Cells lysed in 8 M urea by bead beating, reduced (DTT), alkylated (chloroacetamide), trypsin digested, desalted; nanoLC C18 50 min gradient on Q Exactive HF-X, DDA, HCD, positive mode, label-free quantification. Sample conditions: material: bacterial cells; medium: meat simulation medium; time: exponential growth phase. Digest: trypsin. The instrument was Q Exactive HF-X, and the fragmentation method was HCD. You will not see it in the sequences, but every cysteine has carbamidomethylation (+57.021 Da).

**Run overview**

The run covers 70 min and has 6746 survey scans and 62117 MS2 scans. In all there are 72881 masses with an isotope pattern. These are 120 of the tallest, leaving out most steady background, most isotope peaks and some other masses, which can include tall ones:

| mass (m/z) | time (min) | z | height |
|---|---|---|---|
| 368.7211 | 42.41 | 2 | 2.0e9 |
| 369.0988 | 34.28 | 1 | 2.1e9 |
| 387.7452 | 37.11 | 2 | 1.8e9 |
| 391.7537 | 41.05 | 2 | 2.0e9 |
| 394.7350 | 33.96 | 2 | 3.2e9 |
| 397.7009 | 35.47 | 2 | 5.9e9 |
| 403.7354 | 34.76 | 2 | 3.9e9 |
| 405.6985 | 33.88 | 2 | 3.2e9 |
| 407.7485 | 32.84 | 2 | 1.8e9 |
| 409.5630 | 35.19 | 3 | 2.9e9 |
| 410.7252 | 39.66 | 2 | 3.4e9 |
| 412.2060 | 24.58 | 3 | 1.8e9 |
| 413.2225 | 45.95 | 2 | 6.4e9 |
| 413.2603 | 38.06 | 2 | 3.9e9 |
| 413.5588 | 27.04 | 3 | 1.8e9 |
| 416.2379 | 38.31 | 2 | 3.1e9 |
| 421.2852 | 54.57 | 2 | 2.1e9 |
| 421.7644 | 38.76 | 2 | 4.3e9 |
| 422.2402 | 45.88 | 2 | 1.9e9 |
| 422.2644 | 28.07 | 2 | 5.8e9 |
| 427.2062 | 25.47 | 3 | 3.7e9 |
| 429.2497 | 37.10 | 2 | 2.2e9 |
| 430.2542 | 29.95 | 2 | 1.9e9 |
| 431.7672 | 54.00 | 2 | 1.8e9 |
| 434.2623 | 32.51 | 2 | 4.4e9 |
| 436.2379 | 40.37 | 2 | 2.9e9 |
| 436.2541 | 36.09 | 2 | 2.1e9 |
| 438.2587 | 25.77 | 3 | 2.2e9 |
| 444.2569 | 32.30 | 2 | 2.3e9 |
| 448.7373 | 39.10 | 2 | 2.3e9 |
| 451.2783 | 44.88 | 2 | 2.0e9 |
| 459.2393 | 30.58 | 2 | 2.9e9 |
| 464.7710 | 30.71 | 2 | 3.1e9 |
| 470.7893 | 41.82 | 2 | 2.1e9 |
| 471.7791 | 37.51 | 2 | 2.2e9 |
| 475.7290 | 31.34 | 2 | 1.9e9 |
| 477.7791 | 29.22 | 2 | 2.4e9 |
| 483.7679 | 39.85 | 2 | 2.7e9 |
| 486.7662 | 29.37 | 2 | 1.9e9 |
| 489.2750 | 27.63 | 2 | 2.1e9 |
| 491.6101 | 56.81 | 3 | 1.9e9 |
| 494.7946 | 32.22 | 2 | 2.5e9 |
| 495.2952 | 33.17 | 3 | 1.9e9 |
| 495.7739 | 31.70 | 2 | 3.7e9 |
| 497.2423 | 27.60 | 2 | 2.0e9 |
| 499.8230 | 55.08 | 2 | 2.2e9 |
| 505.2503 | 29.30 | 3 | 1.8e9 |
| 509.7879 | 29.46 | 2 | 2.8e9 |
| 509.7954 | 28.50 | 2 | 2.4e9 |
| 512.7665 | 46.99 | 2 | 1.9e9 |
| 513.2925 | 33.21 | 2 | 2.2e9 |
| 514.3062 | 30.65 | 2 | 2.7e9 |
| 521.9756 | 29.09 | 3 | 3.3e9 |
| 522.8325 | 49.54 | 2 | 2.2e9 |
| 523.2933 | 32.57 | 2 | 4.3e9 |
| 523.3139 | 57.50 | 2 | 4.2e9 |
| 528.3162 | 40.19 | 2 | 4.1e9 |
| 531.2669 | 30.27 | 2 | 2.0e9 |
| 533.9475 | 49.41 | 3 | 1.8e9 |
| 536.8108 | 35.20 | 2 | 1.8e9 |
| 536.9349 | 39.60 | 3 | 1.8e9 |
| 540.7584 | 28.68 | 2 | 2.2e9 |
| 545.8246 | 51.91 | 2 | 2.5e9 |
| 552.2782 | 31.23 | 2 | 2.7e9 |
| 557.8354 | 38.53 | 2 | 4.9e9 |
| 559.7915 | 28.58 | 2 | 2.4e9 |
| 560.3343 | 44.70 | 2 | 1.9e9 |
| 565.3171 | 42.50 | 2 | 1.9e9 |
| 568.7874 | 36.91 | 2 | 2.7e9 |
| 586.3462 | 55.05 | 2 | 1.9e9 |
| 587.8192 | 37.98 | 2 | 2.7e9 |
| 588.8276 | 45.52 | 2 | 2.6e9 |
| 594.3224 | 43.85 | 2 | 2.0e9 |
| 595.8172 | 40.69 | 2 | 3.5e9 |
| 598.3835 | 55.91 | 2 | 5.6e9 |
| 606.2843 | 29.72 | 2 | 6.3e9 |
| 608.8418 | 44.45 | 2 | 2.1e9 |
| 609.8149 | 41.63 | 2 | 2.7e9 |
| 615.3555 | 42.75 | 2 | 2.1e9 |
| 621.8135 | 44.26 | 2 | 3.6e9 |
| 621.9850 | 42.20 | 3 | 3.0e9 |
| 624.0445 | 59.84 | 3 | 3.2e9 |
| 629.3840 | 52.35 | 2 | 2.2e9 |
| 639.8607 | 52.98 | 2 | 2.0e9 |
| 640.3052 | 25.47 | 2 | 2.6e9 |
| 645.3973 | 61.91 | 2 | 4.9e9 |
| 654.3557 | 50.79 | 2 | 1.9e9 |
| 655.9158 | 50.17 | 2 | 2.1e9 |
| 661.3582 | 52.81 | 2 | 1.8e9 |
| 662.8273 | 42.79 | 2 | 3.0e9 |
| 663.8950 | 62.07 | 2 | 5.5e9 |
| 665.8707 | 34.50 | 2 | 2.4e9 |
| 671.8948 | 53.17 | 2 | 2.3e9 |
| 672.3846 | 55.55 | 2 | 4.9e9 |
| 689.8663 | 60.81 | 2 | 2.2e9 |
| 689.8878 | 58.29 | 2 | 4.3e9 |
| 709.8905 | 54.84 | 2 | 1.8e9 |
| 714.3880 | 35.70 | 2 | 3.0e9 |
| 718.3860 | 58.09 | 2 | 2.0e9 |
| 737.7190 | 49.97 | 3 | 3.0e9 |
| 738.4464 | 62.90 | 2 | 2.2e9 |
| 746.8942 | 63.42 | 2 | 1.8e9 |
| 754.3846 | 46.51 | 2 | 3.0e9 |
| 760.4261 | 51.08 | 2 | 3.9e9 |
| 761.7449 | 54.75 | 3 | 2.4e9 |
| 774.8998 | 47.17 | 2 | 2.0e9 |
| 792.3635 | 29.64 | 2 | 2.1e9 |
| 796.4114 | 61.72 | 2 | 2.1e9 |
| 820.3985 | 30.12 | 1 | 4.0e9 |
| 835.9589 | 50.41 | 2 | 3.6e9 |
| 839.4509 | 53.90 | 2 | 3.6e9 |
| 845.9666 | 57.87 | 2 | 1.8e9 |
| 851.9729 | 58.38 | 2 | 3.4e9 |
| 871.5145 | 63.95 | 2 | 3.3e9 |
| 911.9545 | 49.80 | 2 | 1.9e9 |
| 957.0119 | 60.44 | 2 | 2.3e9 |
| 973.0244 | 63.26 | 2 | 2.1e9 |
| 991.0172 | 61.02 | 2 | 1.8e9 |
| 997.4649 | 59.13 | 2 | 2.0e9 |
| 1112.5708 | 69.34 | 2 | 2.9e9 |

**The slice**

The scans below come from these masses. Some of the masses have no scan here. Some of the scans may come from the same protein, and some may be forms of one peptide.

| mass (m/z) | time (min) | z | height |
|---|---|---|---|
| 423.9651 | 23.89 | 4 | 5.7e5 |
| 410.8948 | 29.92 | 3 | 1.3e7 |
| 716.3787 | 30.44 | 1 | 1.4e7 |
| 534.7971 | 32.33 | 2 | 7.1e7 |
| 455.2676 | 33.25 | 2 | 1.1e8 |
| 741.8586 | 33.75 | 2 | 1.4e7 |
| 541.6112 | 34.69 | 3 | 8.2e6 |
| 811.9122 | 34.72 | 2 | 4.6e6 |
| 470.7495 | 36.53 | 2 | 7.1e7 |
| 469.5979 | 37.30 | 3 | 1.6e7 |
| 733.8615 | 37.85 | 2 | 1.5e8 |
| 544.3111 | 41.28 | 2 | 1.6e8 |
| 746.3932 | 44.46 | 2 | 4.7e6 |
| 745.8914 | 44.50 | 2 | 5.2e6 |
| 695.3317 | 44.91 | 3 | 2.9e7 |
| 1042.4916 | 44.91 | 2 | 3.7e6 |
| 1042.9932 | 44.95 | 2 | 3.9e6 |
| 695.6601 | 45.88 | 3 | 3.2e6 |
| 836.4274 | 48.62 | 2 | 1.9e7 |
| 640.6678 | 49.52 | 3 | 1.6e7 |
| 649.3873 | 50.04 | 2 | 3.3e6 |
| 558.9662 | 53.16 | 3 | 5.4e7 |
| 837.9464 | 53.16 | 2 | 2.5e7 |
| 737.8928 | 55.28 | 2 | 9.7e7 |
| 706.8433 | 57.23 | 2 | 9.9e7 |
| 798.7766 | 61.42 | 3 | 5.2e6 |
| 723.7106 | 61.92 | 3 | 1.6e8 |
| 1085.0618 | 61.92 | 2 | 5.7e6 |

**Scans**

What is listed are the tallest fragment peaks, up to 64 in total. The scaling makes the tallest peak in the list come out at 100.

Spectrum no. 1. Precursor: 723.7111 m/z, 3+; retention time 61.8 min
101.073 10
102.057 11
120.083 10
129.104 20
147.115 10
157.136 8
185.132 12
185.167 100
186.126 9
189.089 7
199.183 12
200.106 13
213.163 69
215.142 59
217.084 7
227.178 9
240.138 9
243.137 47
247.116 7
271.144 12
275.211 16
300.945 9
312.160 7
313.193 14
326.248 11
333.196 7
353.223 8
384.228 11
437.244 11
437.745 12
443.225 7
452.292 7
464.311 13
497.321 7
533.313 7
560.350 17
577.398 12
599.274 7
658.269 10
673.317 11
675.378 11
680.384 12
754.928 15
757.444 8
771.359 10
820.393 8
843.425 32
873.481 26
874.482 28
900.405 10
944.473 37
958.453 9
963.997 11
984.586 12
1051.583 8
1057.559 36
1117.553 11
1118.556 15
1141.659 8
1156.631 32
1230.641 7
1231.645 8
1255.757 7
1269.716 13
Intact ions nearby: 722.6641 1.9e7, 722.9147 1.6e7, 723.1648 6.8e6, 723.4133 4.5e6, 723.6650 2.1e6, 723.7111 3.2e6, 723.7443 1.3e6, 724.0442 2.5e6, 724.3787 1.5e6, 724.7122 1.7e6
Fragment matches: 443.225 y(3)+ +HMR, 673.317 y(5)+ +TE, 843.425 y(7)+ +GI, 944.473 y(8)+ +T, 1057.559 y(9)+ +L, 1156.631 y(10)+ +V, 1269.716 y(11)+ +I, 754.928 y(14)++ +PAA, 963.997 y(18)++, 243.137 b(2)+ +IE, 900.405 b(9)+, 312.160 b(3)-H2O+, 215.142 a(2)+, 240.138 internal-PAA, 326.248 internal-IVL, 353.223 internal-PAAI, 452.292 internal-PAAIV, 102.057 immonium E
Leading candidate: IESTDDPAAIVLTGITEHMR
Match probability: 90%
Not ruled out: nothing close
Source protein: Hydroxymethylglutaryl-CoA synthase (CKN69_05820, A0A2R8A2H4)

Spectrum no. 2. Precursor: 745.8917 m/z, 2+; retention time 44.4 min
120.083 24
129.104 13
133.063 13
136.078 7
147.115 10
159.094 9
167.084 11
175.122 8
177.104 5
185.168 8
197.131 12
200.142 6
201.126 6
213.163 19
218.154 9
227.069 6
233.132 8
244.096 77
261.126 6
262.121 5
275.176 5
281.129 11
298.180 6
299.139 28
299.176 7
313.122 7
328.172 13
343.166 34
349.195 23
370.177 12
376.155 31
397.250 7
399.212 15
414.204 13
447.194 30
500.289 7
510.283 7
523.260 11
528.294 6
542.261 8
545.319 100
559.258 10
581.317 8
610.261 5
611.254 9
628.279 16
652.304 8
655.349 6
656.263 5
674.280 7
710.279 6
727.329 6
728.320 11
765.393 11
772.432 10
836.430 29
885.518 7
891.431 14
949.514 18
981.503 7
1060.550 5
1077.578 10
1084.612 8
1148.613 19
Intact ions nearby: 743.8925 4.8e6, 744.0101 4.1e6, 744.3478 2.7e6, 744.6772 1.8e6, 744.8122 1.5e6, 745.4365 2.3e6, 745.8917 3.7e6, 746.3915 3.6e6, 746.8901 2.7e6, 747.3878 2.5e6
Fragment matches: 147.115 y(1)+ +K, 275.176 y(3)+ +AG, 523.260 y(5)+ +TM[Oxidation], 652.304 y(6)+ +E, 765.393 y(7)+ +L, 836.430 y(8)+ +A, 949.514 y(9)+ +I, 1077.578 y(10)+ +Q, 1148.613 y(11)+ +A, 244.096 b(2)+ +DQ, 343.166 b(3)+ +V, 414.204 b(4)+ +A, 542.261 b(5)+ +Q, 655.349 b(6)+ +I, 129.104 y(1)-H2O+, 772.432 y(8)-CH4SO+, 885.518 y(9)-CH4SO+, 1060.550 y(10)-NH3+, 1084.612 y(11)-CH4SO+, 227.069 b(2)-NH3+, 299.176 internal-QVA
Leading candidate: DQVAQIALETM[Oxidation]AGK
Match probability: 99%
Not ruled out: nothing close
Source protein: Probable endonuclease 4 (nfo, A0A2R8A0M5)

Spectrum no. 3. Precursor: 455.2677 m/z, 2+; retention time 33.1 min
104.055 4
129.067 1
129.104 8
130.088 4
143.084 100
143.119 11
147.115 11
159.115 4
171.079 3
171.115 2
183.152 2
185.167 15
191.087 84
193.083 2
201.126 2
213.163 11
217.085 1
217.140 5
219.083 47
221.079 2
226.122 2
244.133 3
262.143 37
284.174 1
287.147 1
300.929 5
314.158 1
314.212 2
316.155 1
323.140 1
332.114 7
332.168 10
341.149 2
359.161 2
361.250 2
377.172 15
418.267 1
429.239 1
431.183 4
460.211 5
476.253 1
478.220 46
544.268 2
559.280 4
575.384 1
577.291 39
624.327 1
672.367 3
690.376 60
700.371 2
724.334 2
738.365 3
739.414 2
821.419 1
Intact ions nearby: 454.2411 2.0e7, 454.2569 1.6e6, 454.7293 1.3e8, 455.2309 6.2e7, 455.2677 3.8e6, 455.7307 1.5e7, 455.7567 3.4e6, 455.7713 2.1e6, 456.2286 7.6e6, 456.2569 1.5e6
Fragment matches: 147.115 y(1)+ +K, 284.174 y(2)+ +H, 739.414 y(6)+, 171.115 b(2)+ +GL, 130.088 y(1)-NH3+, 143.119 a(2)+
Leading candidate: GLNEVLHK
Match probability: 85%
Not ruled out: nothing close
Source protein: Probable endonuclease 4 (nfo, A0A2R8A0M5)

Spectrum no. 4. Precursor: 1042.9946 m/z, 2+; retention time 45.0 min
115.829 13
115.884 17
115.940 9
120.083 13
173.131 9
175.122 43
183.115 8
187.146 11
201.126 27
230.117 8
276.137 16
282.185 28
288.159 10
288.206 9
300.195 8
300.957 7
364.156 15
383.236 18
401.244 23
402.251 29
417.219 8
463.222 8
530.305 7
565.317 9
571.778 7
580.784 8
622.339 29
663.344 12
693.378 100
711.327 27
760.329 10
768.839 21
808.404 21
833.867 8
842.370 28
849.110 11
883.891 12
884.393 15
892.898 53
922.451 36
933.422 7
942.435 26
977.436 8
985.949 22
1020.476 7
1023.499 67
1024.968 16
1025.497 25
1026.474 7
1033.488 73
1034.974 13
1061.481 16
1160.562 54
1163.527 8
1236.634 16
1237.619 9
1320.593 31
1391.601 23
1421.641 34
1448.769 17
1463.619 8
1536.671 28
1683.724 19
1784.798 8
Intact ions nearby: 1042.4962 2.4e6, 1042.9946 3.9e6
Fragment matches: 175.122 y(1)+ +R, 288.206 y(2)+ +I, 402.251 y(3)+ +N, 565.317 y(4)+ +Y, 622.339 y(5)+ +G, 693.378 y(6)+ +A, 808.404 y(7)+ +D, 922.451 y(8)+ +N, 1023.499 y(9)+ +T, 1160.562 y(10)+ +H, 580.784 y(10)++, 1320.593 y(11)+ +C, 1421.641 y(12)+ +T, 711.327 y(12)++, 1536.671 y(13)+ +D, 768.839 y(13)++, 842.370 y(14)++ +F, 1784.798 y(15)+ +T, 892.898 y(15)++, 942.435 y(16)++ +V, 985.949 y(17)++ +S, 201.126 b(2)+ +LS, 300.195 b(3)+ +V, 401.244 b(4)+ +T, 663.344 b(6)+ +FD, 1061.481 b(9)+ +TCH, 1391.601 b(12)+ +TND, 571.778 y(10)-H2O++, 833.867 y(14)-NH3++, 883.891 y(15)-H2O++, 884.393 y(15)-NH3++, 933.422 y(16)-H2O++, 977.436 y(17)-NH3++, 183.115 b(2)-H2O+, 282.185 b(3)-H2O+, 383.236 b(4)-H2O+, 530.305 b(5)-H2O+, 173.131 a(2)+, 1033.488 precursor-H2O++, 288.159 internal-SVT, 364.156 internal-TFD, 463.222 internal-VTFD, 120.083 immonium F
Leading candidate: LSVTFDTCHTNDAGYNIR picked at isotope +1
Match probability: 99%
Not ruled out: nothing close
Source protein: Probable endonuclease 4 (nfo, A0A2R8A0M5)

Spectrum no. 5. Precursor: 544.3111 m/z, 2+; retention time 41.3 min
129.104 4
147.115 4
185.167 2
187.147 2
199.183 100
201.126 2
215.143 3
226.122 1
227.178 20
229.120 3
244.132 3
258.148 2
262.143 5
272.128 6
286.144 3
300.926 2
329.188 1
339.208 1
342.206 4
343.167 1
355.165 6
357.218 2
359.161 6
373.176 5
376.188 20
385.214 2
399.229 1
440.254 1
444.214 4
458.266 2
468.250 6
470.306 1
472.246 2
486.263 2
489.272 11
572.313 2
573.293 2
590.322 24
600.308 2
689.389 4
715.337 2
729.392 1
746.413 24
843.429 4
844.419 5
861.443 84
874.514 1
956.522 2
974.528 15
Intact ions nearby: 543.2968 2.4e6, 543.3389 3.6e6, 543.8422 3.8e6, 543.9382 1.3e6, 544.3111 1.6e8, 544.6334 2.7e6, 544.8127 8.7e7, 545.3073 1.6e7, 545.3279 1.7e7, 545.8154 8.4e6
Fragment matches: 147.115 y(1)+ +K, 262.143 y(2)+ +D, 376.188 y(3)+ +N, 489.272 y(4)+ +L, 590.322 y(5)+ +T, 689.389 y(6)+ +V, 746.413 y(7)+ +G, 861.443 y(8)+ +D, 974.528 y(9)+ +I, 227.178 b(2)+ +II, 342.206 b(3)+ +D, 399.229 b(4)+ +G, 129.104 y(1)-H2O+, 244.132 y(2)-H2O+, 359.161 y(3)-NH3+, 472.246 y(4)-NH3+, 572.313 y(5)-H2O+, 573.293 y(5)-NH3+, 729.392 y(7)-NH3+, 843.429 y(8)-H2O+, 844.419 y(8)-NH3+, 956.522 y(9)-H2O+, 199.183 a(2)+, 187.147 internal-TL-CO, 201.126 internal-VT, 215.143 internal-TL, 229.120 internal-ID, 258.148 internal-GVT, 272.128 internal-DGV, 286.144 internal-IDG, 329.188 internal-TLN, 343.167 internal-LND, 373.176 internal-DGVT, 385.214 internal-IDGV, 444.214 internal-TLND
Leading candidate: IIDGVTLNDK
Match probability: 99%
Not ruled out: nothing close
Source protein: Probable endonuclease 4 (nfo, A0A2R8A0M5)

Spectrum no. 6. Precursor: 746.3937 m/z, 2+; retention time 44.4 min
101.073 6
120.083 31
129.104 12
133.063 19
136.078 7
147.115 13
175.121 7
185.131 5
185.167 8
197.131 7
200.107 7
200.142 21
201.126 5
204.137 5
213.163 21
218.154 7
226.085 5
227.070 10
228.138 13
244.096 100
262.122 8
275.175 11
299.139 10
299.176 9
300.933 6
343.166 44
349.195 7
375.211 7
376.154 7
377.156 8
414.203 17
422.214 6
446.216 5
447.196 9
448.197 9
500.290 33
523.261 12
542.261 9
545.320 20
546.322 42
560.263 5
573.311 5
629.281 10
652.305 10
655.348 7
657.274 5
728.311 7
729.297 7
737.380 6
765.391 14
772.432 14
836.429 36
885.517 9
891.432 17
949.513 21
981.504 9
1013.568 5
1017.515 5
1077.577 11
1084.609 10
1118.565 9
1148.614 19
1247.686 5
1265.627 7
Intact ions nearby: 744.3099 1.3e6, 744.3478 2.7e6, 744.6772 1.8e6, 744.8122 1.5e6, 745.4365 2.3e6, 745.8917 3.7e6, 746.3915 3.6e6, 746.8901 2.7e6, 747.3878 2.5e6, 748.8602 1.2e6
Fragment matches: 147.115 y(1)+ +K, 204.137 y(2)+ +G, 275.175 y(3)+ +A, 422.214 y(4)+ +M[Oxidation], 523.261 y(5)+ +T, 652.305 y(6)+ +E, 765.391 y(7)+ +L, 836.429 y(8)+ +A, 949.513 y(9)+ +I, 1077.577 y(10)+ +Q, 1148.614 y(11)+ +A, 1247.686 y(12)+ +V, 244.096 b(2)+ +DQ, 343.166 b(3)+ +V, 414.203 b(4)+ +A, 542.261 b(5)+ +Q, 655.348 b(6)+ +I, 129.104 y(1)-H2O+, 772.432 y(8)-CH4SO+, 885.517 y(9)-CH4SO+, 1013.568 y(10)-CH4SO+, 1084.609 y(11)-CH4SO+, 226.085 b(2)-H2O+, 227.070 b(2)-NH3+, 737.380 precursor-NH3++, 185.131 internal-IA, 200.107 internal-AQ, 200.142 internal-QV-CO, 228.138 internal-QV, 299.176 internal-QVA, 377.156 internal-TM[Oxidation]AG, 101.073 immonium Q
Leading candidate: DQVAQIALETM[Oxidation]AGK picked at isotope +1
Match probability: 99%
Not ruled out: nothing close
Source protein: Probable endonuclease 4 (nfo, A0A2R8A0M5)

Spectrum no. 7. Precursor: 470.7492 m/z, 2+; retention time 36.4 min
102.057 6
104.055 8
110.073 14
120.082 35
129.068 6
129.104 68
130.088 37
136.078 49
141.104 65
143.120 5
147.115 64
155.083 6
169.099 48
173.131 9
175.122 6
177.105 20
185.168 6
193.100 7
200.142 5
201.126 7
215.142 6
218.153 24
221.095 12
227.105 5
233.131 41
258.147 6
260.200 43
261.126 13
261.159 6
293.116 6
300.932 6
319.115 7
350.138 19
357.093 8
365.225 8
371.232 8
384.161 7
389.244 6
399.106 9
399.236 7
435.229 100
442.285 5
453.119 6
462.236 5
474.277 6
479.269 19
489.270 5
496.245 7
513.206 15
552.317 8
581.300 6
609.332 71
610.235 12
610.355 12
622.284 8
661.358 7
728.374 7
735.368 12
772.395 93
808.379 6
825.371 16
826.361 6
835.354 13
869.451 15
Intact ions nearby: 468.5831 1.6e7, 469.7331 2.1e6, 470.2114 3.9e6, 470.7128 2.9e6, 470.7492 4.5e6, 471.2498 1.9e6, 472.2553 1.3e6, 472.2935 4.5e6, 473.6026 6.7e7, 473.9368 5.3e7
Fragment matches: 147.115 y(1)+ +K, 260.200 y(2)+ +I, 389.244 y(3)+ +E, 609.332 y(5)+ +GY, 772.395 y(6)+ +Y, 869.451 y(7)+ +P, 435.229 y(7)++, 169.099 b(2)+ +AP, 129.104 y(1)-H2O+, 130.088 y(1)-NH3+, 371.232 y(3)-H2O+, 141.104 a(2)+, 462.236 precursor-NH3++, 193.100 internal-YG-CO, 221.095 internal-YG, 233.131 internal-PY-CO, 261.126 internal-PY, 293.116 internal-YE, 350.138 internal-GYE, 384.161 internal-YGY, 513.206 internal-YGYE, 102.057 immonium E, 136.078 immonium Y
Leading candidate: APYGYEIK
Match probability: 99%
Not ruled out: nothing close
Source protein: Probable endonuclease 4 (nfo, A0A2R8A0M5)

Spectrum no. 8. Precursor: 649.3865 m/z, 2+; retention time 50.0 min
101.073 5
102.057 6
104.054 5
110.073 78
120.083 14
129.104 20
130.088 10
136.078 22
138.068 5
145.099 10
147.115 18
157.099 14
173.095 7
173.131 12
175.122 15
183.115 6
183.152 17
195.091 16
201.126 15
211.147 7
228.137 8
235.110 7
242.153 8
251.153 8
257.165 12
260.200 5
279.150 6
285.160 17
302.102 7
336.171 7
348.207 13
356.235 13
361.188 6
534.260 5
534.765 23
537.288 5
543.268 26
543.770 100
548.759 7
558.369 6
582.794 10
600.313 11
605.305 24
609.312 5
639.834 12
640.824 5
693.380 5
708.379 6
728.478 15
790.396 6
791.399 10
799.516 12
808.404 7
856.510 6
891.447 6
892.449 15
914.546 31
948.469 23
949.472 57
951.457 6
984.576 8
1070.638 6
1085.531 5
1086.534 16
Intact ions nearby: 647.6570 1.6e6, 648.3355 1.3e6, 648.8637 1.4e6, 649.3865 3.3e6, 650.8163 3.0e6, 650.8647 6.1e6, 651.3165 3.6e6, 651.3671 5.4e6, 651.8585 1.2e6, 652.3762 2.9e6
Fragment matches: 147.115 y(1)+ +K, 558.369 y(5)+, 728.478 y(7)+ +GL, 799.516 y(8)+ +A, 914.546 y(9)+ +D, 1070.638 y(11)+ +GV, 157.099 b(2)+ +VG, 228.137 b(3)+ +A, 285.160 b(4)+ +G, 130.088 y(1)-NH3+, 609.312 b(8)-H2O+, 129.104 a(2)+, 257.165 a(4)+, 101.073 immonium Q
Leading candidate: VGAGVDAGLAQIVK
Match probability: 99%
Not ruled out: nothing close
Source protein: Probable endonuclease 4 (nfo, A0A2R8A0M5)

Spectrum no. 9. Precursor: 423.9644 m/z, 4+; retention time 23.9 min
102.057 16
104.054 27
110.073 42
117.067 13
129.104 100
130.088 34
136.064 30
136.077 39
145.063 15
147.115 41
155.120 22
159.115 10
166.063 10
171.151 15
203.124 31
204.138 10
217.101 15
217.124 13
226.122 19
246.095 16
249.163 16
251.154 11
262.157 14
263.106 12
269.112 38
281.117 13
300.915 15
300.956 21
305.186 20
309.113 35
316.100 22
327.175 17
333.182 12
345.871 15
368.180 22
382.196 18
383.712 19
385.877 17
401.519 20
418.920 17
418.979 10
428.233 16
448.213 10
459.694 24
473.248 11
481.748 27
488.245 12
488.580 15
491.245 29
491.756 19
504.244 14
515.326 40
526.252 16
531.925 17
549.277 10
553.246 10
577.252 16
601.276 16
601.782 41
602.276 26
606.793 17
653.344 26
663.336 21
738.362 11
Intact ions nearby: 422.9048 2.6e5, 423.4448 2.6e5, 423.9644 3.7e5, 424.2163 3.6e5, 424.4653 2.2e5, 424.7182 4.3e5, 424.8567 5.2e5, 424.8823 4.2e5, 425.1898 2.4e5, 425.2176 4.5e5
Fragment matches: 147.115 y(1)+ +K, 428.233 y(4)+ +GSH, 653.344 y(6)+ +PQ, 327.175 y(6)++, 549.277 y(10)++, 606.793 y(11)++ +N[Deamidated], 663.336 y(12)++ +I, 488.245 y(13)+++ +H, 531.925 y(14)+++ +M, 368.180 b(3)+ +VMH, 129.104 y(1)-H2O+, 130.088 y(1)-NH3+, 203.124 a(2)+, 382.196 internal-MHI, 104.054 immonium M, 110.073 immonium H, 488.580 y(13)+++ isotope
Leading candidate: VMHIN[Deamidated]DSKNPQGSHK
Match probability: 95%
Not ruled out: nothing close
Source protein: Probable endonuclease 4 (nfo, A0A2R8A0M5)

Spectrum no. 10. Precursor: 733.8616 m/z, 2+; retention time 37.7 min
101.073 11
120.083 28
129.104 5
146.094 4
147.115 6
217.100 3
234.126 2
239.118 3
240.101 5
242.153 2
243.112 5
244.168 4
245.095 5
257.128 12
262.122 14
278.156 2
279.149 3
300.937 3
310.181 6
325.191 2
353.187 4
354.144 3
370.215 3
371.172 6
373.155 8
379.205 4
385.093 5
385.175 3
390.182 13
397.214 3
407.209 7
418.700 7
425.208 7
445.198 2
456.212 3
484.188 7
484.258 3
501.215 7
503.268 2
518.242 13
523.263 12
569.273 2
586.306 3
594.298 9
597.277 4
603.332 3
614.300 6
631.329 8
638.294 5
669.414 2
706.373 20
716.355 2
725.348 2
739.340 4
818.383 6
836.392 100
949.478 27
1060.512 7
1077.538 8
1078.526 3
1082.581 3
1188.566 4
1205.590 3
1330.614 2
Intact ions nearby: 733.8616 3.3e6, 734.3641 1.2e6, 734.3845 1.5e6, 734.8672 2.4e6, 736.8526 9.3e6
Fragment matches: 147.115 y(1)+ +K, 278.156 y(2)+ +M, 379.205 y(3)+ +T, 523.263 y(5)+ +GS, 638.294 y(6)+ +D, 739.340 y(7)+ +T, 836.392 y(8)+ +P, 418.700 y(8)++, 949.478 y(9)+ +L, 1077.538 y(10)+ +Q, 1205.590 y(11)+ +Q, 262.122 b(2)+ +FN, 390.182 b(3)+ +Q, 518.242 b(4)+ +Q, 631.329 b(5)+ +L, 129.104 y(1)-H2O+, 818.383 y(8)-H2O+, 1060.512 y(10)-NH3+, 1188.566 y(11)-NH3+, 594.298 y(11)-H2O++, 245.095 b(2)-NH3+, 373.155 b(3)-NH3+, 501.215 b(4)-NH3+, 614.300 b(5)-NH3+, 234.126 a(2)+, 603.332 a(5)+, 725.348 precursor-NH3++, 242.153 internal-QL, 243.112 internal-NQ, 257.128 internal-QQ, 370.215 internal-QQL, 371.172 internal-NQQ, 484.258 internal-NQQL, 101.073 immonium Q, 120.083 immonium F
Leading candidate: FNQQLPTDGSTMK
Match probability: 99%
Not ruled out: nothing close
Source protein: Hydroxymethylglutaryl-CoA synthase (CKN69_05820, A0A2R8A2H4)

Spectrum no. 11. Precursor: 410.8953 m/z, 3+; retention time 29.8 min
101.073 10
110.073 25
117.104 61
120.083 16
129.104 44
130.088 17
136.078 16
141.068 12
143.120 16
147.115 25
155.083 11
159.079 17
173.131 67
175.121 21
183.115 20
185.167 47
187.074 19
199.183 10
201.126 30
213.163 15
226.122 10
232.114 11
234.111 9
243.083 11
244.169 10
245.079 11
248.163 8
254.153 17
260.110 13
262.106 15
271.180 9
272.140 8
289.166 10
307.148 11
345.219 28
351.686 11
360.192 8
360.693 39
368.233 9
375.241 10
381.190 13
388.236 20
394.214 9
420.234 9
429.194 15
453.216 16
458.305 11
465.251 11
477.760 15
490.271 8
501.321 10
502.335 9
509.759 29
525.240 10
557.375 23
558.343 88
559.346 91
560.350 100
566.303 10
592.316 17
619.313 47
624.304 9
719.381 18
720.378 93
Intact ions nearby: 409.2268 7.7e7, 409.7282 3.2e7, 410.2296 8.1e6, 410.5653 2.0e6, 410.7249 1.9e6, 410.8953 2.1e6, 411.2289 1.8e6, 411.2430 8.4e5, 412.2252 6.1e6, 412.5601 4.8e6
Fragment matches: 147.115 y(1)+ +K, 525.240 y(5)+, 624.304 y(6)+ +V, 381.190 y(7)++ +H, 453.216 y(9)++ +GS, 509.759 y(10)++ +L, 566.303 y(11)++ +L, 213.163 b(2)+ +VL, 129.104 y(1)-H2O+, 130.088 y(1)-NH3+, 477.760 y(10)-CH4SO++, 388.236 b(8)-H2O++, 185.167 a(2)+, 110.073 immonium H
Leading candidate: VLLGSHVSM[Oxidation]SGK
Match probability: 75%
Not ruled out: VLIGSHVSM[Oxidation]SGK - 10%
Source protein: Probable endonuclease 4 (nfo, A0A2R8A0M5)

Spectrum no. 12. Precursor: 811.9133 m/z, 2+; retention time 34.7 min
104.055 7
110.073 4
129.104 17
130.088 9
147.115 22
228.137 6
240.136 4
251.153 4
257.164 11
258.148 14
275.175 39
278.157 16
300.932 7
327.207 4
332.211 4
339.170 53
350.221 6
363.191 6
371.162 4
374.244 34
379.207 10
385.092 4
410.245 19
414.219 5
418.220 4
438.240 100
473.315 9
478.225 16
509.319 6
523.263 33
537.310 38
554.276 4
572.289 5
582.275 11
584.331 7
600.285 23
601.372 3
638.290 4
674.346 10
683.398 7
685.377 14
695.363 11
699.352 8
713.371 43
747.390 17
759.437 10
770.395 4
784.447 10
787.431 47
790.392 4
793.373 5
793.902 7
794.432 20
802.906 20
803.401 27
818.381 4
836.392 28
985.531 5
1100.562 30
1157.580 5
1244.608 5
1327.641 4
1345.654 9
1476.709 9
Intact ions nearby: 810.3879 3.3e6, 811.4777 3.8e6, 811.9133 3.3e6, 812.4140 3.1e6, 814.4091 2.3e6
Against scan 10, the neutral mass is about 156.10 Da heavier. The peaks in common include scan 10's y(1)+, y(2)+, y(3)+, y(5)+, y(6)+ and y(8)+. Moved by the same mass: scan 10's b(2)+ to 418.220 (b(3)+ here), b(4)+ to 674.346 (b(5)+ here), b(5)+ to 787.431 (b(6)+ here).
Fragment matches: 147.115 y(1)+ +K, 278.157 y(2)+ +M, 379.207 y(3)+ +T, 523.263 y(5)+ +GS, 638.290 y(6)+ +D, 836.392 y(8)+ +PT, 418.220 b(3)+ +RFN, 674.346 b(5)+ +QQ, 787.431 b(6)+ +L, 985.531 b(8)+ +PT, 1100.562 b(9)+ +D, 1157.580 b(10)+ +G, 1244.608 b(11)+ +S, 1476.709 b(13)+ +TM, 129.104 y(1)-H2O+, 130.088 y(1)-NH3+, 818.381 y(8)-H2O+, 759.437 a(6)+, 802.906 precursor-H2O++, 803.401 precursor-NH3++, 371.162 internal-PTDG, 104.055 immonium M
Leading candidate: RFNQQLPTDGSTMK
Match probability: 99%
Not ruled out: nothing close
Source protein: Hydroxymethylglutaryl-CoA synthase (CKN69_05820, A0A2R8A2H4)

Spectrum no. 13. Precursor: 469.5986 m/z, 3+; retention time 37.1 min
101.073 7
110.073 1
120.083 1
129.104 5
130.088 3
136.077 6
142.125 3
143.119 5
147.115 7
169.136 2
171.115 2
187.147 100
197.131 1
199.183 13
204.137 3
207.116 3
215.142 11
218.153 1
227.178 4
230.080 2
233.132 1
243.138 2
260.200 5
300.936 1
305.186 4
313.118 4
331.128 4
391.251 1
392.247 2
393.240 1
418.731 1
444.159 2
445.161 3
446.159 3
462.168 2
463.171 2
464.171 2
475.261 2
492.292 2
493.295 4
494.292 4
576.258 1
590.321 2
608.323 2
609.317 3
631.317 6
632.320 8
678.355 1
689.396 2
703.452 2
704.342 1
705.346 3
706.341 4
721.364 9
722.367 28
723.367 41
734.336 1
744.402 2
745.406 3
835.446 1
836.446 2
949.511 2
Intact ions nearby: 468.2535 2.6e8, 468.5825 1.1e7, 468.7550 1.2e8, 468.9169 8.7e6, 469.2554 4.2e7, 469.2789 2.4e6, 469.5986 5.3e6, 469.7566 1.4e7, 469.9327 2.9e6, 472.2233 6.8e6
Fragment matches: 147.115 y(1)+ +K, 590.321 y(5)+, 689.396 y(6)+ +V, 949.511 y(8)+ +PY, 475.261 y(8)++, 227.178 b(2)+ +IL, 129.104 y(1)-H2O+, 130.088 y(1)-NH3+, 199.183 a(2)+, 136.077 immonium Y
Leading candidate: ILETPYVGEEKK picked at isotope +1
Match probability: 75%
Not ruled out: nothing close
Source protein: Probable endonuclease 4 (nfo, A0A2R8A0M5), if the peptide is right

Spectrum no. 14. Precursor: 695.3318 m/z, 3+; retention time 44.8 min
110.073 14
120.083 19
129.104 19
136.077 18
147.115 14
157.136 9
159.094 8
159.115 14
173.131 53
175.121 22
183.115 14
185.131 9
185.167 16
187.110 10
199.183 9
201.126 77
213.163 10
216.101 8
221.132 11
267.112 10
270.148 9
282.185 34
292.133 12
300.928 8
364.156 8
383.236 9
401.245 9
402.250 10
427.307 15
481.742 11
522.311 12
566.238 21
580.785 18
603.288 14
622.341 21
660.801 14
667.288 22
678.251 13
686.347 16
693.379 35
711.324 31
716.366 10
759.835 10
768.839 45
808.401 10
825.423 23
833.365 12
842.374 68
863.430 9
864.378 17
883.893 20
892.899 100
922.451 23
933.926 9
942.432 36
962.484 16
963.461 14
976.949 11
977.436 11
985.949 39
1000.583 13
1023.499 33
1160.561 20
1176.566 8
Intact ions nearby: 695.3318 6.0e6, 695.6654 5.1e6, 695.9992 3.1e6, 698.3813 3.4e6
Fragment matches: 175.121 y(1)+ +R, 402.250 y(3)+ +NI, 622.341 y(5)+ +GY, 693.379 y(6)+ +A, 808.401 y(7)+ +D, 922.451 y(8)+ +N, 1023.499 y(9)+ +T, 1160.561 y(10)+ +H, 580.785 y(10)++, 660.801 y(11)++ +C, 711.324 y(12)++ +T, 768.839 y(13)++ +D, 842.374 y(14)++ +F, 892.899 y(15)++ +T, 942.432 y(16)++ +V, 985.949 y(17)++ +S, 201.126 b(2)+ +LS, 401.245 b(4)+ +VT, 759.835 y(13)-H2O++, 833.365 y(14)-H2O++, 883.893 y(15)-H2O++, 933.926 y(16)-NH3++, 976.949 y(17)-H2O++, 977.436 y(17)-NH3++, 183.115 b(2)-H2O+, 282.185 b(3)-H2O+, 383.236 b(4)-H2O+, 173.131 a(2)+, 159.115 internal-SV-CO, 187.110 internal-SV, 216.101 internal-TN, 292.133 internal-AGY, 364.156 internal-TFD, 110.073 immonium H, 120.083 immonium F, 136.077 immonium Y
Leading candidate: LSVTFDTCHTNDAGYNIR
Match probability: 99%
Not ruled out: nothing close
Source protein: Probable endonuclease 4 (nfo, A0A2R8A0M5)

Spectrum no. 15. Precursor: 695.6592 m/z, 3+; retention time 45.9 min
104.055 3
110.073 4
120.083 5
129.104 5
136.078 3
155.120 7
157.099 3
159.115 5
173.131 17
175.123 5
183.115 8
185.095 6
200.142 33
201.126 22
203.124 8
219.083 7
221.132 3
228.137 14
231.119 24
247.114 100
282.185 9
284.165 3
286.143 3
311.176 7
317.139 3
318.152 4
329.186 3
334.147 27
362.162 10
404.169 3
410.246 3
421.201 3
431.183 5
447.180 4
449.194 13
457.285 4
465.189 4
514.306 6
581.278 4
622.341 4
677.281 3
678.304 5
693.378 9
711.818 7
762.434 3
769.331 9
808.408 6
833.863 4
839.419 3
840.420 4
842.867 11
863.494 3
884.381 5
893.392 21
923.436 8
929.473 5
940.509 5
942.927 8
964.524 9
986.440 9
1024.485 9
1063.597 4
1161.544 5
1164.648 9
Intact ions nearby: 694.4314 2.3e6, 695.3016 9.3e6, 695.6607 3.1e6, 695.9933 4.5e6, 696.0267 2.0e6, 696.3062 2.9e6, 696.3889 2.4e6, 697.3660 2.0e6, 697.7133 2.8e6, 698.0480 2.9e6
Relative to scan 14, the neutral mass is about 0.98 Da heavier. The peaks in common include scan 14's b(2)+, y(1)+, y(5)+, y(6)+ and y(7)+. Moved by the same mass, divided by the ion's charge: scan 14's y(8)+ to 923.436, y(9)+ to 1024.485, y(10)+ to 1161.544, y(10)++ to 581.278, y(12)++ to 711.818.
Fragment matches: 175.123 y(1)+ +R, 622.341 y(5)+, 693.378 y(6)+ +A, 808.408 y(7)+ +D, 923.436 y(8)+ +N[Deamidated], 1024.485 y(9)+ +T, 1161.544 y(10)+ +H, 581.278 y(10)++, 711.818 y(12)++ +TC, 769.331 y(13)++ +D, 842.867 y(14)++ +F, 893.392 y(15)++ +T, 942.927 y(16)++ +V, 986.440 y(17)++ +S, 201.126 b(2)+ +LS, 833.863 y(14)-H2O++, 884.381 y(15)-H2O++, 183.115 b(2)-H2O+, 282.185 b(3)-H2O+, 173.131 a(2)+, 110.073 immonium H, 120.083 immonium F, 136.078 immonium Y
Leading candidate: LSVTFDTCHTN[Deamidated]DAGYNIR
Match probability: 99%
Not ruled out: nothing close
Source protein: Probable endonuclease 4 (nfo, A0A2R8A0M5)

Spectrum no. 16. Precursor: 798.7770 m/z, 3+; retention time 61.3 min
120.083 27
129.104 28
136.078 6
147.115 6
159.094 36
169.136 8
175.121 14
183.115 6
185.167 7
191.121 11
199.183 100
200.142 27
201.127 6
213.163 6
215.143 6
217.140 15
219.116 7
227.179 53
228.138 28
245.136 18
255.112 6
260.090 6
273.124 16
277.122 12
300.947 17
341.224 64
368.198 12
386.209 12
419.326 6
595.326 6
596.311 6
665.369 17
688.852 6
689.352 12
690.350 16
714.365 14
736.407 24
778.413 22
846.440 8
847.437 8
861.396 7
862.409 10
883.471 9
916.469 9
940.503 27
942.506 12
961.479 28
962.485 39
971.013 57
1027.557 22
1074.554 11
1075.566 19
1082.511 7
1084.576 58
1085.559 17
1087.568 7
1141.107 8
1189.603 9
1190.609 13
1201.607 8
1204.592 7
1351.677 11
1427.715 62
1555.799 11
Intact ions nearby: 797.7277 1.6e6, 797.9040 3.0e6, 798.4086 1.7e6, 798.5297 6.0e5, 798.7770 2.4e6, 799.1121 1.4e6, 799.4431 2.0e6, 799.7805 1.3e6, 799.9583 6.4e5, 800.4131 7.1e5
Fragment matches: 175.121 y(1)+ +R, 665.369 y(5)+, 736.407 y(6)+ +A, 883.471 y(7)+ +F, 940.503 y(8)+ +G, 1087.568 y(9)+ +F, 1201.607 y(10)+ +N, 1427.715 y(12)+ +PE, 714.365 y(12)++, 1555.799 y(13)+ +K, 778.413 y(13)++, 942.506 y(16)++ +NTI, 971.013 y(17)++ +G, 1027.557 y(18)++ +L, 1084.576 y(19)++ +N, 1141.107 y(20)++ +I, 227.179 b(2)+ +II, 341.224 b(3)+ +N, 962.485 y(17)-NH3++, 1075.566 y(19)-H2O++, 199.183 a(2)+, 191.121 internal-FA-CO, 200.142 internal-IN-CO, 215.143 internal-TI, 219.116 internal-FA, 228.138 internal-IN, 255.112 internal-GNT-H2O, 273.124 internal-GNT, 277.122 internal-EF, 386.209 internal-LGNT, 120.083 immonium F
Leading candidate: IINLGNTIKPENFGFATEFLR
Match probability: 99%
Not ruled out: nothing close
Source protein: Probable endonuclease 4 (nfo, A0A2R8A0M5)

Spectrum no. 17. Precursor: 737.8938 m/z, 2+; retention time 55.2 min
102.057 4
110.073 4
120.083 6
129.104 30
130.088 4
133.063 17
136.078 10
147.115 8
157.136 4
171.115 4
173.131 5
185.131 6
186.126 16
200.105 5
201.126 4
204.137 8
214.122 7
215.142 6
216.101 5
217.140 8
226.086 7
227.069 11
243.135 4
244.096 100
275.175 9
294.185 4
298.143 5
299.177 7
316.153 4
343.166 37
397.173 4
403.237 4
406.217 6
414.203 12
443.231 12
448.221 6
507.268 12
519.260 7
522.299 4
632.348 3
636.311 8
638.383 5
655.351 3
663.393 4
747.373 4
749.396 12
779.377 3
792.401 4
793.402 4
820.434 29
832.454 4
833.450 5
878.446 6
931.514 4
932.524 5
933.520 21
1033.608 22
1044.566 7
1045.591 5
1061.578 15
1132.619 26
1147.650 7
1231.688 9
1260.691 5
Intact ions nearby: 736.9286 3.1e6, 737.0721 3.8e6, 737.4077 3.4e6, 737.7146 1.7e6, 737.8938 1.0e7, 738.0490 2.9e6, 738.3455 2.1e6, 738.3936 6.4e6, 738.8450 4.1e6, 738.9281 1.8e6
Relative to scan 2, this peptide measures about 16.00 Da lighter. Shared peaks include that scan's b(2)+, b(3)+, b(4)+, b(6)+, y(1)+ and y(3)+. Shifted by that mass: that scan's y(5)+ to 507.268, y(6)+ to 636.311, y(7)+ to 749.396, y(8)+ to 820.434, y(9)+ to 933.520.
Fragment matches: 147.115 y(1)+ +K, 204.137 y(2)+ +G, 275.175 y(3)+ +A, 406.217 y(4)+ +M, 507.268 y(5)+ +T, 636.311 y(6)+ +E, 749.396 y(7)+ +L, 820.434 y(8)+ +A, 933.520 y(9)+ +I, 1061.578 y(10)+ +Q, 1132.619 y(11)+ +A, 1231.688 y(12)+ +V, 244.096 b(2)+ +DQ, 343.166 b(3)+ +V, 414.203 b(4)+ +A, 655.351 b(6)+ +QI, 129.104 y(1)-H2O+, 130.088 y(1)-NH3+, 186.126 y(2)-H2O+, 226.086 b(2)-H2O+, 227.069 b(2)-NH3+, 397.173 b(4)-NH3+, 216.101 a(2)+, 157.136 internal-IA-CO, 171.115 internal-VA, 185.131 internal-IA, 200.105 internal-AQ, 215.142 internal-LE-CO, 243.135 internal-LE, 299.177 internal-QVA, 102.057 immonium E
Leading candidate: DQVAQIALETMAGK
Match probability: 99%
Not ruled out: nothing close
Source protein: Probable endonuclease 4 (nfo, A0A2R8A0M5)

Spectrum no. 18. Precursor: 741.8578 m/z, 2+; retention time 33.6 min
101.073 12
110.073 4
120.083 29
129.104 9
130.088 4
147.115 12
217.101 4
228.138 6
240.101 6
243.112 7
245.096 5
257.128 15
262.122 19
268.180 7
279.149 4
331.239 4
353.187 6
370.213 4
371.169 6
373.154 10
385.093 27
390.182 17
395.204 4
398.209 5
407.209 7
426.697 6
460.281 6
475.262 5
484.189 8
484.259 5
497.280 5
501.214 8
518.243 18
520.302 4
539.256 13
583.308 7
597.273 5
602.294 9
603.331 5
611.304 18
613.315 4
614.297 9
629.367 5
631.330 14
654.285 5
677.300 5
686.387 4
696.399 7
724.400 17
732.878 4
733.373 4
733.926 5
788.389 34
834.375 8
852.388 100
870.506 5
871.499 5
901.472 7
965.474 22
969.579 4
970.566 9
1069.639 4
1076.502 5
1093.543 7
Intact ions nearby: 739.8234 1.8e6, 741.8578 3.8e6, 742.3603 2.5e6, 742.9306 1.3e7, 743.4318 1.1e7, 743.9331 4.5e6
Against scan 10, this peptide measures about 15.99 Da heavier. The peaks in common include scan 10's b(2)+, b(3)+, b(4)+, b(5)+ and y(1)+. Shifted by that mass, divided by the ion's charge: that scan's y(3)+ to 395.204, y(5)+ to 539.256, y(6)+ to 654.285, y(8)+ to 852.388, y(8)++ to 426.697.
Fragment matches: 147.115 y(1)+ +K, 395.204 y(3)+ +TM[Oxidation], 539.256 y(5)+ +GS, 654.285 y(6)+ +D, 852.388 y(8)+ +PT, 426.697 y(8)++, 965.474 y(9)+ +L, 1093.543 y(10)+ +Q, 611.304 y(11)++ +Q, 262.122 b(2)+ +FN, 390.182 b(3)+ +Q, 518.243 b(4)+ +Q, 631.330 b(5)+ +L, 129.104 y(1)-H2O+, 130.088 y(1)-NH3+, 788.389 y(8)-CH4SO+, 834.375 y(8)-H2O+, 901.472 y(9)-CH4SO+, 1076.502 y(10)-NH3+, 602.294 y(11)-H2O++, 245.096 b(2)-NH3+, 373.154 b(3)-NH3+, 501.214 b(4)-NH3+, 613.315 b(5)-H2O+, 614.297 b(5)-NH3+, 603.331 a(5)+, 243.112 internal-NQ, 257.128 internal-QQ, 370.213 internal-QQL, 484.259 internal-NQQL, 101.073 immonium Q, 120.083 immonium F
Leading candidate: FNQQLPTDGSTM[Oxidation]K
Match probability: 99%
Not ruled out: nothing close
Source protein: Hydroxymethylglutaryl-CoA synthase (CKN69_05820, A0A2R8A2H4)

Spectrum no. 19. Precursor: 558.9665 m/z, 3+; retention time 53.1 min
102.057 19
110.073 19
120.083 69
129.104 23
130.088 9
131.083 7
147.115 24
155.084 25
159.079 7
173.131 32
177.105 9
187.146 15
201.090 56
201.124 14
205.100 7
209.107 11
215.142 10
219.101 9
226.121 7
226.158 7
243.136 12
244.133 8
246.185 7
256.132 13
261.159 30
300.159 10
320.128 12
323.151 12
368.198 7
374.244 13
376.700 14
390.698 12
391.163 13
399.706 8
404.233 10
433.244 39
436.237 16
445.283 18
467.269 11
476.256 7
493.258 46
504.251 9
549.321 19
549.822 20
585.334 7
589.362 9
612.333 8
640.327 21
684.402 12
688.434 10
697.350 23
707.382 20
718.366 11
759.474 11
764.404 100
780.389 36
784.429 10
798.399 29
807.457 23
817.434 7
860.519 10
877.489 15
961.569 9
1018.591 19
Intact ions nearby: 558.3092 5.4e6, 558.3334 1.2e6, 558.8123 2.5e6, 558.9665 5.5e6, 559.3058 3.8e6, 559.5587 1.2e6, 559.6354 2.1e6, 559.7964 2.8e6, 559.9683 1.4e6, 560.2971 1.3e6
Fragment matches: 147.115 y(1)+ +K, 261.159 y(2)+ +N, 131.083 y(2)++, 374.244 y(3)+ +L, 445.283 y(4)+ +A, 707.382 y(6)+ +FD, 764.404 y(7)+ +G, 877.489 y(8)+ +I, 209.107 b(2)+ +HA, 323.151 b(3)+ +N, 436.237 b(4)+ +I, 493.258 b(5)+ +G, 640.327 b(6)+ +F, 697.350 b(7)+ +G, 798.399 b(8)+ +T, 399.706 b(8)++, 129.104 y(1)-H2O+, 130.088 y(1)-NH3+, 244.133 y(2)-NH3+, 780.389 b(8)-H2O+, 390.698 b(8)-H2O++, 612.333 a(6)+, 159.079 internal-GT, 177.105 internal-GF-CO, 187.146 internal-TI-CO, 205.100 internal-GF, 215.142 internal-TI, 300.159 internal-DAL, 320.128 internal-GFD, 110.073 immonium H, 120.083 immonium F
Leading candidate: HANIGFGTIGFDALNK
Match probability: 99%
Not ruled out: nothing close
Source protein: Probable endonuclease 4 (nfo, A0A2R8A0M5)

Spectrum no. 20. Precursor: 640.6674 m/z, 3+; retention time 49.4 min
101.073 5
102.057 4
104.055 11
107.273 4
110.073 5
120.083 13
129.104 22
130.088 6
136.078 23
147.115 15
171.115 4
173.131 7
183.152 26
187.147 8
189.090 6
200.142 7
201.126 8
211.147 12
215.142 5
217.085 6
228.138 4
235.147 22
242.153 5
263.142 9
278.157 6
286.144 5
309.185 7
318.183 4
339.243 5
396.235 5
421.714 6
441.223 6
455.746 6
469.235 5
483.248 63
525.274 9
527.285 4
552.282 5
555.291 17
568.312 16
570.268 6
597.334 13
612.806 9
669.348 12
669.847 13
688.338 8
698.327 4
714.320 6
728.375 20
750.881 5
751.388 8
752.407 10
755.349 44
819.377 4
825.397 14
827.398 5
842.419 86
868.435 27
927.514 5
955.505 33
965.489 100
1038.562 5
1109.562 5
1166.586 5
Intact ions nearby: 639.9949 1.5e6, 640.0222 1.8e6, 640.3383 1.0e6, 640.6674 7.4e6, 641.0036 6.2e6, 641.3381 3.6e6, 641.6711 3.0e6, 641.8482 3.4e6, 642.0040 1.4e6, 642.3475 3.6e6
Fragment matches: 147.115 y(1)+ +K, 278.157 y(2)+ +M, 441.223 y(3)+ +Y, 570.268 y(4)+ +E, 698.327 y(5)+ +Q, 755.349 y(6)+ +G, 868.435 y(7)+ +L, 965.489 y(8)+ +P, 483.248 y(8)++, 339.243 b(3)+ +KPI, 597.334 b(5)+ +EE, 728.375 b(6)+ +M, 842.419 b(7)+ +N, 421.714 b(7)++, 955.505 b(8)+ +I, 129.104 y(1)-H2O+, 130.088 y(1)-NH3+, 825.397 b(7)-NH3+, 927.514 a(8)+, 171.115 internal-LG, 183.152 internal-PI-CO, 200.142 internal-NI-CO, 211.147 internal-PI, 228.138 internal-NI, 469.235 internal-PIEE, 525.274 internal-PLGQE, 688.338 internal-PLGQEY, 714.320 internal-PIEEMN, 101.073 immonium Q, 102.057 immonium E, 104.055 immonium M, 136.078 immonium Y
Leading candidate: KPIEEMNIPLGQEYMK
Match probability: 99%
Not ruled out: nothing close
Source protein: Probable endonuclease 4 (nfo, A0A2R8A0M5)

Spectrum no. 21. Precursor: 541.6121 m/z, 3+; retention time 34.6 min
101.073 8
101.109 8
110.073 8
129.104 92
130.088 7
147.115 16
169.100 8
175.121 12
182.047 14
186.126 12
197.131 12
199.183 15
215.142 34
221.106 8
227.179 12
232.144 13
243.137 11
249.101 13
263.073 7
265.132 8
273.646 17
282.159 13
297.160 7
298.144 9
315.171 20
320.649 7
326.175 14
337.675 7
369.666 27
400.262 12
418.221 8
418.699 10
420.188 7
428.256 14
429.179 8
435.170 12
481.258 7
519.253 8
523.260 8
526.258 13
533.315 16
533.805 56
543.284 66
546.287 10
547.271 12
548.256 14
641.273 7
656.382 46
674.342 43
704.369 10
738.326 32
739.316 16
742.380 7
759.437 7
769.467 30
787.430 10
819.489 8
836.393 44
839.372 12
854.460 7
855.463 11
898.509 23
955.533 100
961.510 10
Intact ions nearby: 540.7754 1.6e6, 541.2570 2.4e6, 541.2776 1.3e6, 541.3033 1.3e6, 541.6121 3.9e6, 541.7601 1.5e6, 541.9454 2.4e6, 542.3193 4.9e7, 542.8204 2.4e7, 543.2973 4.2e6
The same neutral mass as scan 12, at another charge and at about the same time. The peaks in common include scan 12's b(3)+, b(5)+, b(6)+, y(1)+, y(5)+ and y(8)+.
Fragment matches: 147.115 y(1)+ +K, 523.260 y(5)+, 836.393 y(8)+ +PTD, 418.699 y(8)++, 418.221 b(3)+ +RFN, 546.287 b(4)+ +Q, 273.646 b(4)++, 674.342 b(5)+ +Q, 337.675 b(5)++, 787.430 b(6)+ +L, 129.104 y(1)-H2O+, 130.088 y(1)-NH3+, 265.132 b(4)-NH3++, 759.437 a(6)+, 101.073 immonium Q, 101.109 immonium K
Leading candidate: RFNQQLPTDGSTMK
Match probability: 99%
Not ruled out: nothing close
Source protein: Hydroxymethylglutaryl-CoA synthase (CKN69_05820, A0A2R8A2H4)

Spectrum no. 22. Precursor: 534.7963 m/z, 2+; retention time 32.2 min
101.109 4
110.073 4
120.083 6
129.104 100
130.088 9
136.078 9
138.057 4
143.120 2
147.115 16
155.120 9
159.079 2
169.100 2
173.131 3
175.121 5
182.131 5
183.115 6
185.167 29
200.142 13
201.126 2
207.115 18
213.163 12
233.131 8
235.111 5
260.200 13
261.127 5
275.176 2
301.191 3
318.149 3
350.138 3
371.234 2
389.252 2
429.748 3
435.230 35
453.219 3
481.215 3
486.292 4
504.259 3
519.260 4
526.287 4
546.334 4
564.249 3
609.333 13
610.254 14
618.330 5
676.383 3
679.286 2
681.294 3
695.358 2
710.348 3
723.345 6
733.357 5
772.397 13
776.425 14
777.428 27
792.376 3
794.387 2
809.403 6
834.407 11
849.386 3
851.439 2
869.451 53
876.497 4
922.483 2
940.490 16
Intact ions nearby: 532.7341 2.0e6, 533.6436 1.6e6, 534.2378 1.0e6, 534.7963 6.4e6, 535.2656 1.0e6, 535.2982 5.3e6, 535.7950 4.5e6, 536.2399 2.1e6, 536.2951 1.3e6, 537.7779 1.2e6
Against scan 7, the neutral mass is about 128.09 Da heavier. Shared peaks include scan 7's y(1)+, y(2)+, y(5)+, y(6)+, y(7)+ and y(7)++.
Fragment matches: 147.115 y(1)+ +K, 260.200 y(2)+ +I, 609.333 y(5)+ +GYE, 772.397 y(6)+ +Y, 869.451 y(7)+ +P, 435.230 y(7)++, 940.490 y(8)+ +A, 200.142 b(2)+ +KA, 922.483 b(8)+, 129.104 y(1)-H2O+, 130.088 y(1)-NH3+, 371.234 y(3)-H2O+, 851.439 y(7)-H2O+, 182.131 b(2)-H2O+, 183.115 b(2)-NH3+, 101.109 a(1)+, 526.287 precursor-NH3++, 318.149 internal-PYG, 350.138 internal-GYE, 481.215 internal-PYGY, 723.345 internal-PYGYEI, 136.078 immonium Y
Leading candidate: KAPYGYEIK
Match probability: 99%
Not ruled out: nothing close
Source protein: Probable endonuclease 4 (nfo, A0A2R8A0M5)

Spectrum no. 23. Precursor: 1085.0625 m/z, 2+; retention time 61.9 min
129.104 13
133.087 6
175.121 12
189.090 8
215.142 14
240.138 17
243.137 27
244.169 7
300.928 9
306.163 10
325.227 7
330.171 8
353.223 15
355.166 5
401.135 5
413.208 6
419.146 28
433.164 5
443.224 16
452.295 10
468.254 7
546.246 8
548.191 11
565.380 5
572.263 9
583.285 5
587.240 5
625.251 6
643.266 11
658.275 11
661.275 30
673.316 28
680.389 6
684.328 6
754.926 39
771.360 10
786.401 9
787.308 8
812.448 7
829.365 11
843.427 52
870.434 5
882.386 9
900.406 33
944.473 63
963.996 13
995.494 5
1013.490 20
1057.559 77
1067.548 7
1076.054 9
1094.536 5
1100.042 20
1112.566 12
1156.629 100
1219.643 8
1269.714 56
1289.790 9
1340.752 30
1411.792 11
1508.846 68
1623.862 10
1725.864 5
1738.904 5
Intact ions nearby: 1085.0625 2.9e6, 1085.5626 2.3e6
The same neutral mass as scan 1, in a different charge state and at about the same time. The peaks in common include scan 1's y(5)+, y(7)+, y(8)+, y(9)+, y(10)+, y(11)+, y(14)++ and y(18)++.
Fragment matches: 175.121 y(1)+ +R, 306.163 y(2)+ +M, 443.224 y(3)+ +H, 572.263 y(4)+ +E, 673.316 y(5)+ +T, 786.401 y(6)+ +I, 843.427 y(7)+ +G, 944.473 y(8)+ +T, 1057.559 y(9)+ +L, 1156.629 y(10)+ +V, 1269.714 y(11)+ +I, 1340.752 y(12)+ +A, 1411.792 y(13)+ +A, 1508.846 y(14)+ +P, 754.926 y(14)++, 1623.862 y(15)+ +D, 812.448 y(15)++, 1738.904 y(16)+ +D, 963.996 y(18)++ +ST, 243.137 b(2)+ +IE, 330.171 b(3)+ +S, 546.246 b(5)+ +TD, 661.275 b(6)+ +D, 829.365 b(8)+ +PA, 900.406 b(9)+ +A, 1013.490 b(10)+ +I, 1112.566 b(11)+ +V, 413.208 b(4)-H2O+, 643.266 b(6)-H2O+, 215.142 a(2)+, 1076.054 precursor-H2O++, 189.090 internal-ST, 240.138 internal-PAA, 353.223 internal-PAAI, 355.166 internal-DPAA, 419.146 internal-STDD, 433.164 internal-ESTD, 452.295 internal-PAAIV, 565.380 internal-PAAIVL
Leading candidate: IESTDDPAAIVLTGITEHMR
Match probability: 99%
Not ruled out: nothing close
Source protein: Hydroxymethylglutaryl-CoA synthase (CKN69_05820, A0A2R8A2H4)

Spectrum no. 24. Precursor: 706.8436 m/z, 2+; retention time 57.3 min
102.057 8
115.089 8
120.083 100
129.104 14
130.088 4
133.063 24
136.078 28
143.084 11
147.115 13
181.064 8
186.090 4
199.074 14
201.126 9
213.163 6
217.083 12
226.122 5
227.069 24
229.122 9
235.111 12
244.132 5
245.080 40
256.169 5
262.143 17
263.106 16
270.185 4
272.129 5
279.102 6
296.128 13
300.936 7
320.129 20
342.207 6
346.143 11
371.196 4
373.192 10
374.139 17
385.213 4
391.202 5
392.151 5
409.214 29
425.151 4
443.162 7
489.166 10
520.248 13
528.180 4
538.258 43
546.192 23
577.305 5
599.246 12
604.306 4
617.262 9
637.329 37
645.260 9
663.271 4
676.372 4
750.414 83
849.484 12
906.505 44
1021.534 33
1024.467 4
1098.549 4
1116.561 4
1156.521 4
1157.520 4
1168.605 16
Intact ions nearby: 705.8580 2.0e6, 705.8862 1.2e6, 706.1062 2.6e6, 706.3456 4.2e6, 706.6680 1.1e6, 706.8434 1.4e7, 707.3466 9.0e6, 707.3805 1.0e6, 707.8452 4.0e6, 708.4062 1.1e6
Fragment matches: 147.115 y(1)+ +K, 262.143 y(2)+ +D, 409.214 y(3)+ +F, 538.258 y(4)+ +E, 637.329 y(5)+ +V, 750.414 y(6)+ +L, 849.484 y(7)+ +V, 906.505 y(8)+ +G, 1021.534 y(9)+ +D, 1168.605 y(10)+ +F, 245.080 b(2)+ +ED, 392.151 b(3)+ +F, 663.271 b(6)+ +DGV, 129.104 y(1)-H2O+, 130.088 y(1)-NH3+, 244.132 y(2)-H2O+, 391.202 y(3)-H2O+, 520.248 y(4)-H2O+, 227.069 b(2)-H2O+, 374.139 b(3)-H2O+, 489.166 b(4)-H2O+, 546.192 b(5)-H2O+, 645.260 b(6)-H2O+, 102.057 a(1)+, 217.083 a(2)+, 201.126 internal-VE-CO, 213.163 internal-VL, 229.122 internal-VE, 235.111 internal-DF-CO, 263.106 internal-DF, 270.185 internal-GVL, 272.129 internal-DGV, 320.129 internal-FDG, 342.207 internal-LVE, 385.213 internal-DGVL, 120.083 immonium F
Leading candidate: EDFDGVLVEFDK
Match probability: 99%
Not ruled out: nothing close
Source protein: Probable endonuclease 4 (nfo, A0A2R8A0M5)

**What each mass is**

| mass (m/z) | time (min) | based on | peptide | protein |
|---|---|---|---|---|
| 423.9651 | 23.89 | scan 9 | VMHIN[Deamidated]DSKNPQGSHK | nfo |
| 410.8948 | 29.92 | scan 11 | VLLGSHVSM[Oxidation]SGK (I or L uncertain) | nfo |
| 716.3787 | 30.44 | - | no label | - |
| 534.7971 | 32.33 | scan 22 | KAPYGYEIK | nfo |
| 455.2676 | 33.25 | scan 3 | GLNEVLHK | nfo |
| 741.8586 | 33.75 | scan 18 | FNQQLPTDGSTM[Oxidation]K | Hydroxymethylglutaryl-CoA synthase (A0A2R8A2H4) |
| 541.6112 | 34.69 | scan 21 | RFNQQLPTDGSTMK | Hydroxymethylglutaryl-CoA synthase (A0A2R8A2H4) |
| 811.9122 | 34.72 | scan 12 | RFNQQLPTDGSTMK | Hydroxymethylglutaryl-CoA synthase (A0A2R8A2H4) |
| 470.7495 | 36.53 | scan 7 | APYGYEIK | nfo |
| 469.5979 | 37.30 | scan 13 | ILETPYVGEEKK picked at isotope +1 (uncertain) | nfo, if the peptide is right |
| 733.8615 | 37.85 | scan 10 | FNQQLPTDGSTMK | Hydroxymethylglutaryl-CoA synthase (A0A2R8A2H4) |
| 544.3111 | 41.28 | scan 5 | IIDGVTLNDK | nfo |
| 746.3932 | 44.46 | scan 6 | DQVAQIALETM[Oxidation]AGK picked at isotope +1 | nfo |
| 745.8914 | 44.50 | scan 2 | DQVAQIALETM[Oxidation]AGK | nfo |
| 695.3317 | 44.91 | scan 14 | LSVTFDTCHTNDAGYNIR | nfo |
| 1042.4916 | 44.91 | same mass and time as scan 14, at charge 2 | LSVTFDTCHTNDAGYNIR | nfo |
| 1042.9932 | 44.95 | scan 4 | LSVTFDTCHTNDAGYNIR picked at isotope +1 | nfo |
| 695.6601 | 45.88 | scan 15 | LSVTFDTCHTN[Deamidated]DAGYNIR | nfo |
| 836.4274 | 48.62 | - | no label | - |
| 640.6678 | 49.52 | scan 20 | KPIEEMNIPLGQEYMK | nfo |
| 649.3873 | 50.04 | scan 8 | VGAGVDAGLAQIVK | nfo |
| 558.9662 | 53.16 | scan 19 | HANIGFGTIGFDALNK | nfo |
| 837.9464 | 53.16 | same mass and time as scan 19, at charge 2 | HANIGFGTIGFDALNK | nfo |
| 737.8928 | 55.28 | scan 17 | DQVAQIALETMAGK | nfo |
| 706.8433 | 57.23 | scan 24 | EDFDGVLVEFDK | nfo |
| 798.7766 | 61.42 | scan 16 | IINLGNTIKPENFGFATEFLR | nfo |
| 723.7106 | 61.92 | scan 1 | IESTDDPAAIVLTGITEHMR | Hydroxymethylglutaryl-CoA synthase (A0A2R8A2H4) |
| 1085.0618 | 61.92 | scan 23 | IESTDDPAAIVLTGITEHMR | Hydroxymethylglutaryl-CoA synthase (A0A2R8A2H4) |

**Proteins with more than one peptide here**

- Scans 1, 10, 12, 18, 21 and 23: 3 peptides of Hydroxymethylglutaryl-CoA synthase (CKN69_05820, A0A2R8A2H4). These scans cover residues 350-383 of its 388 residues.
- Scans 2, 3, 4, 5, 6, 7, 8, 9, 11, 14, 15, 16, 17, 19, 20, 22 and 24: 13 peptides of Probable endonuclease 4 (nfo, A0A2R8A0M5). These scans cover residues 2-13, 44-59, 73-93, 115-150, 164-203, 212-226, 229-244 and 271-279 of its 300 residues. Scan 13 may belong here too.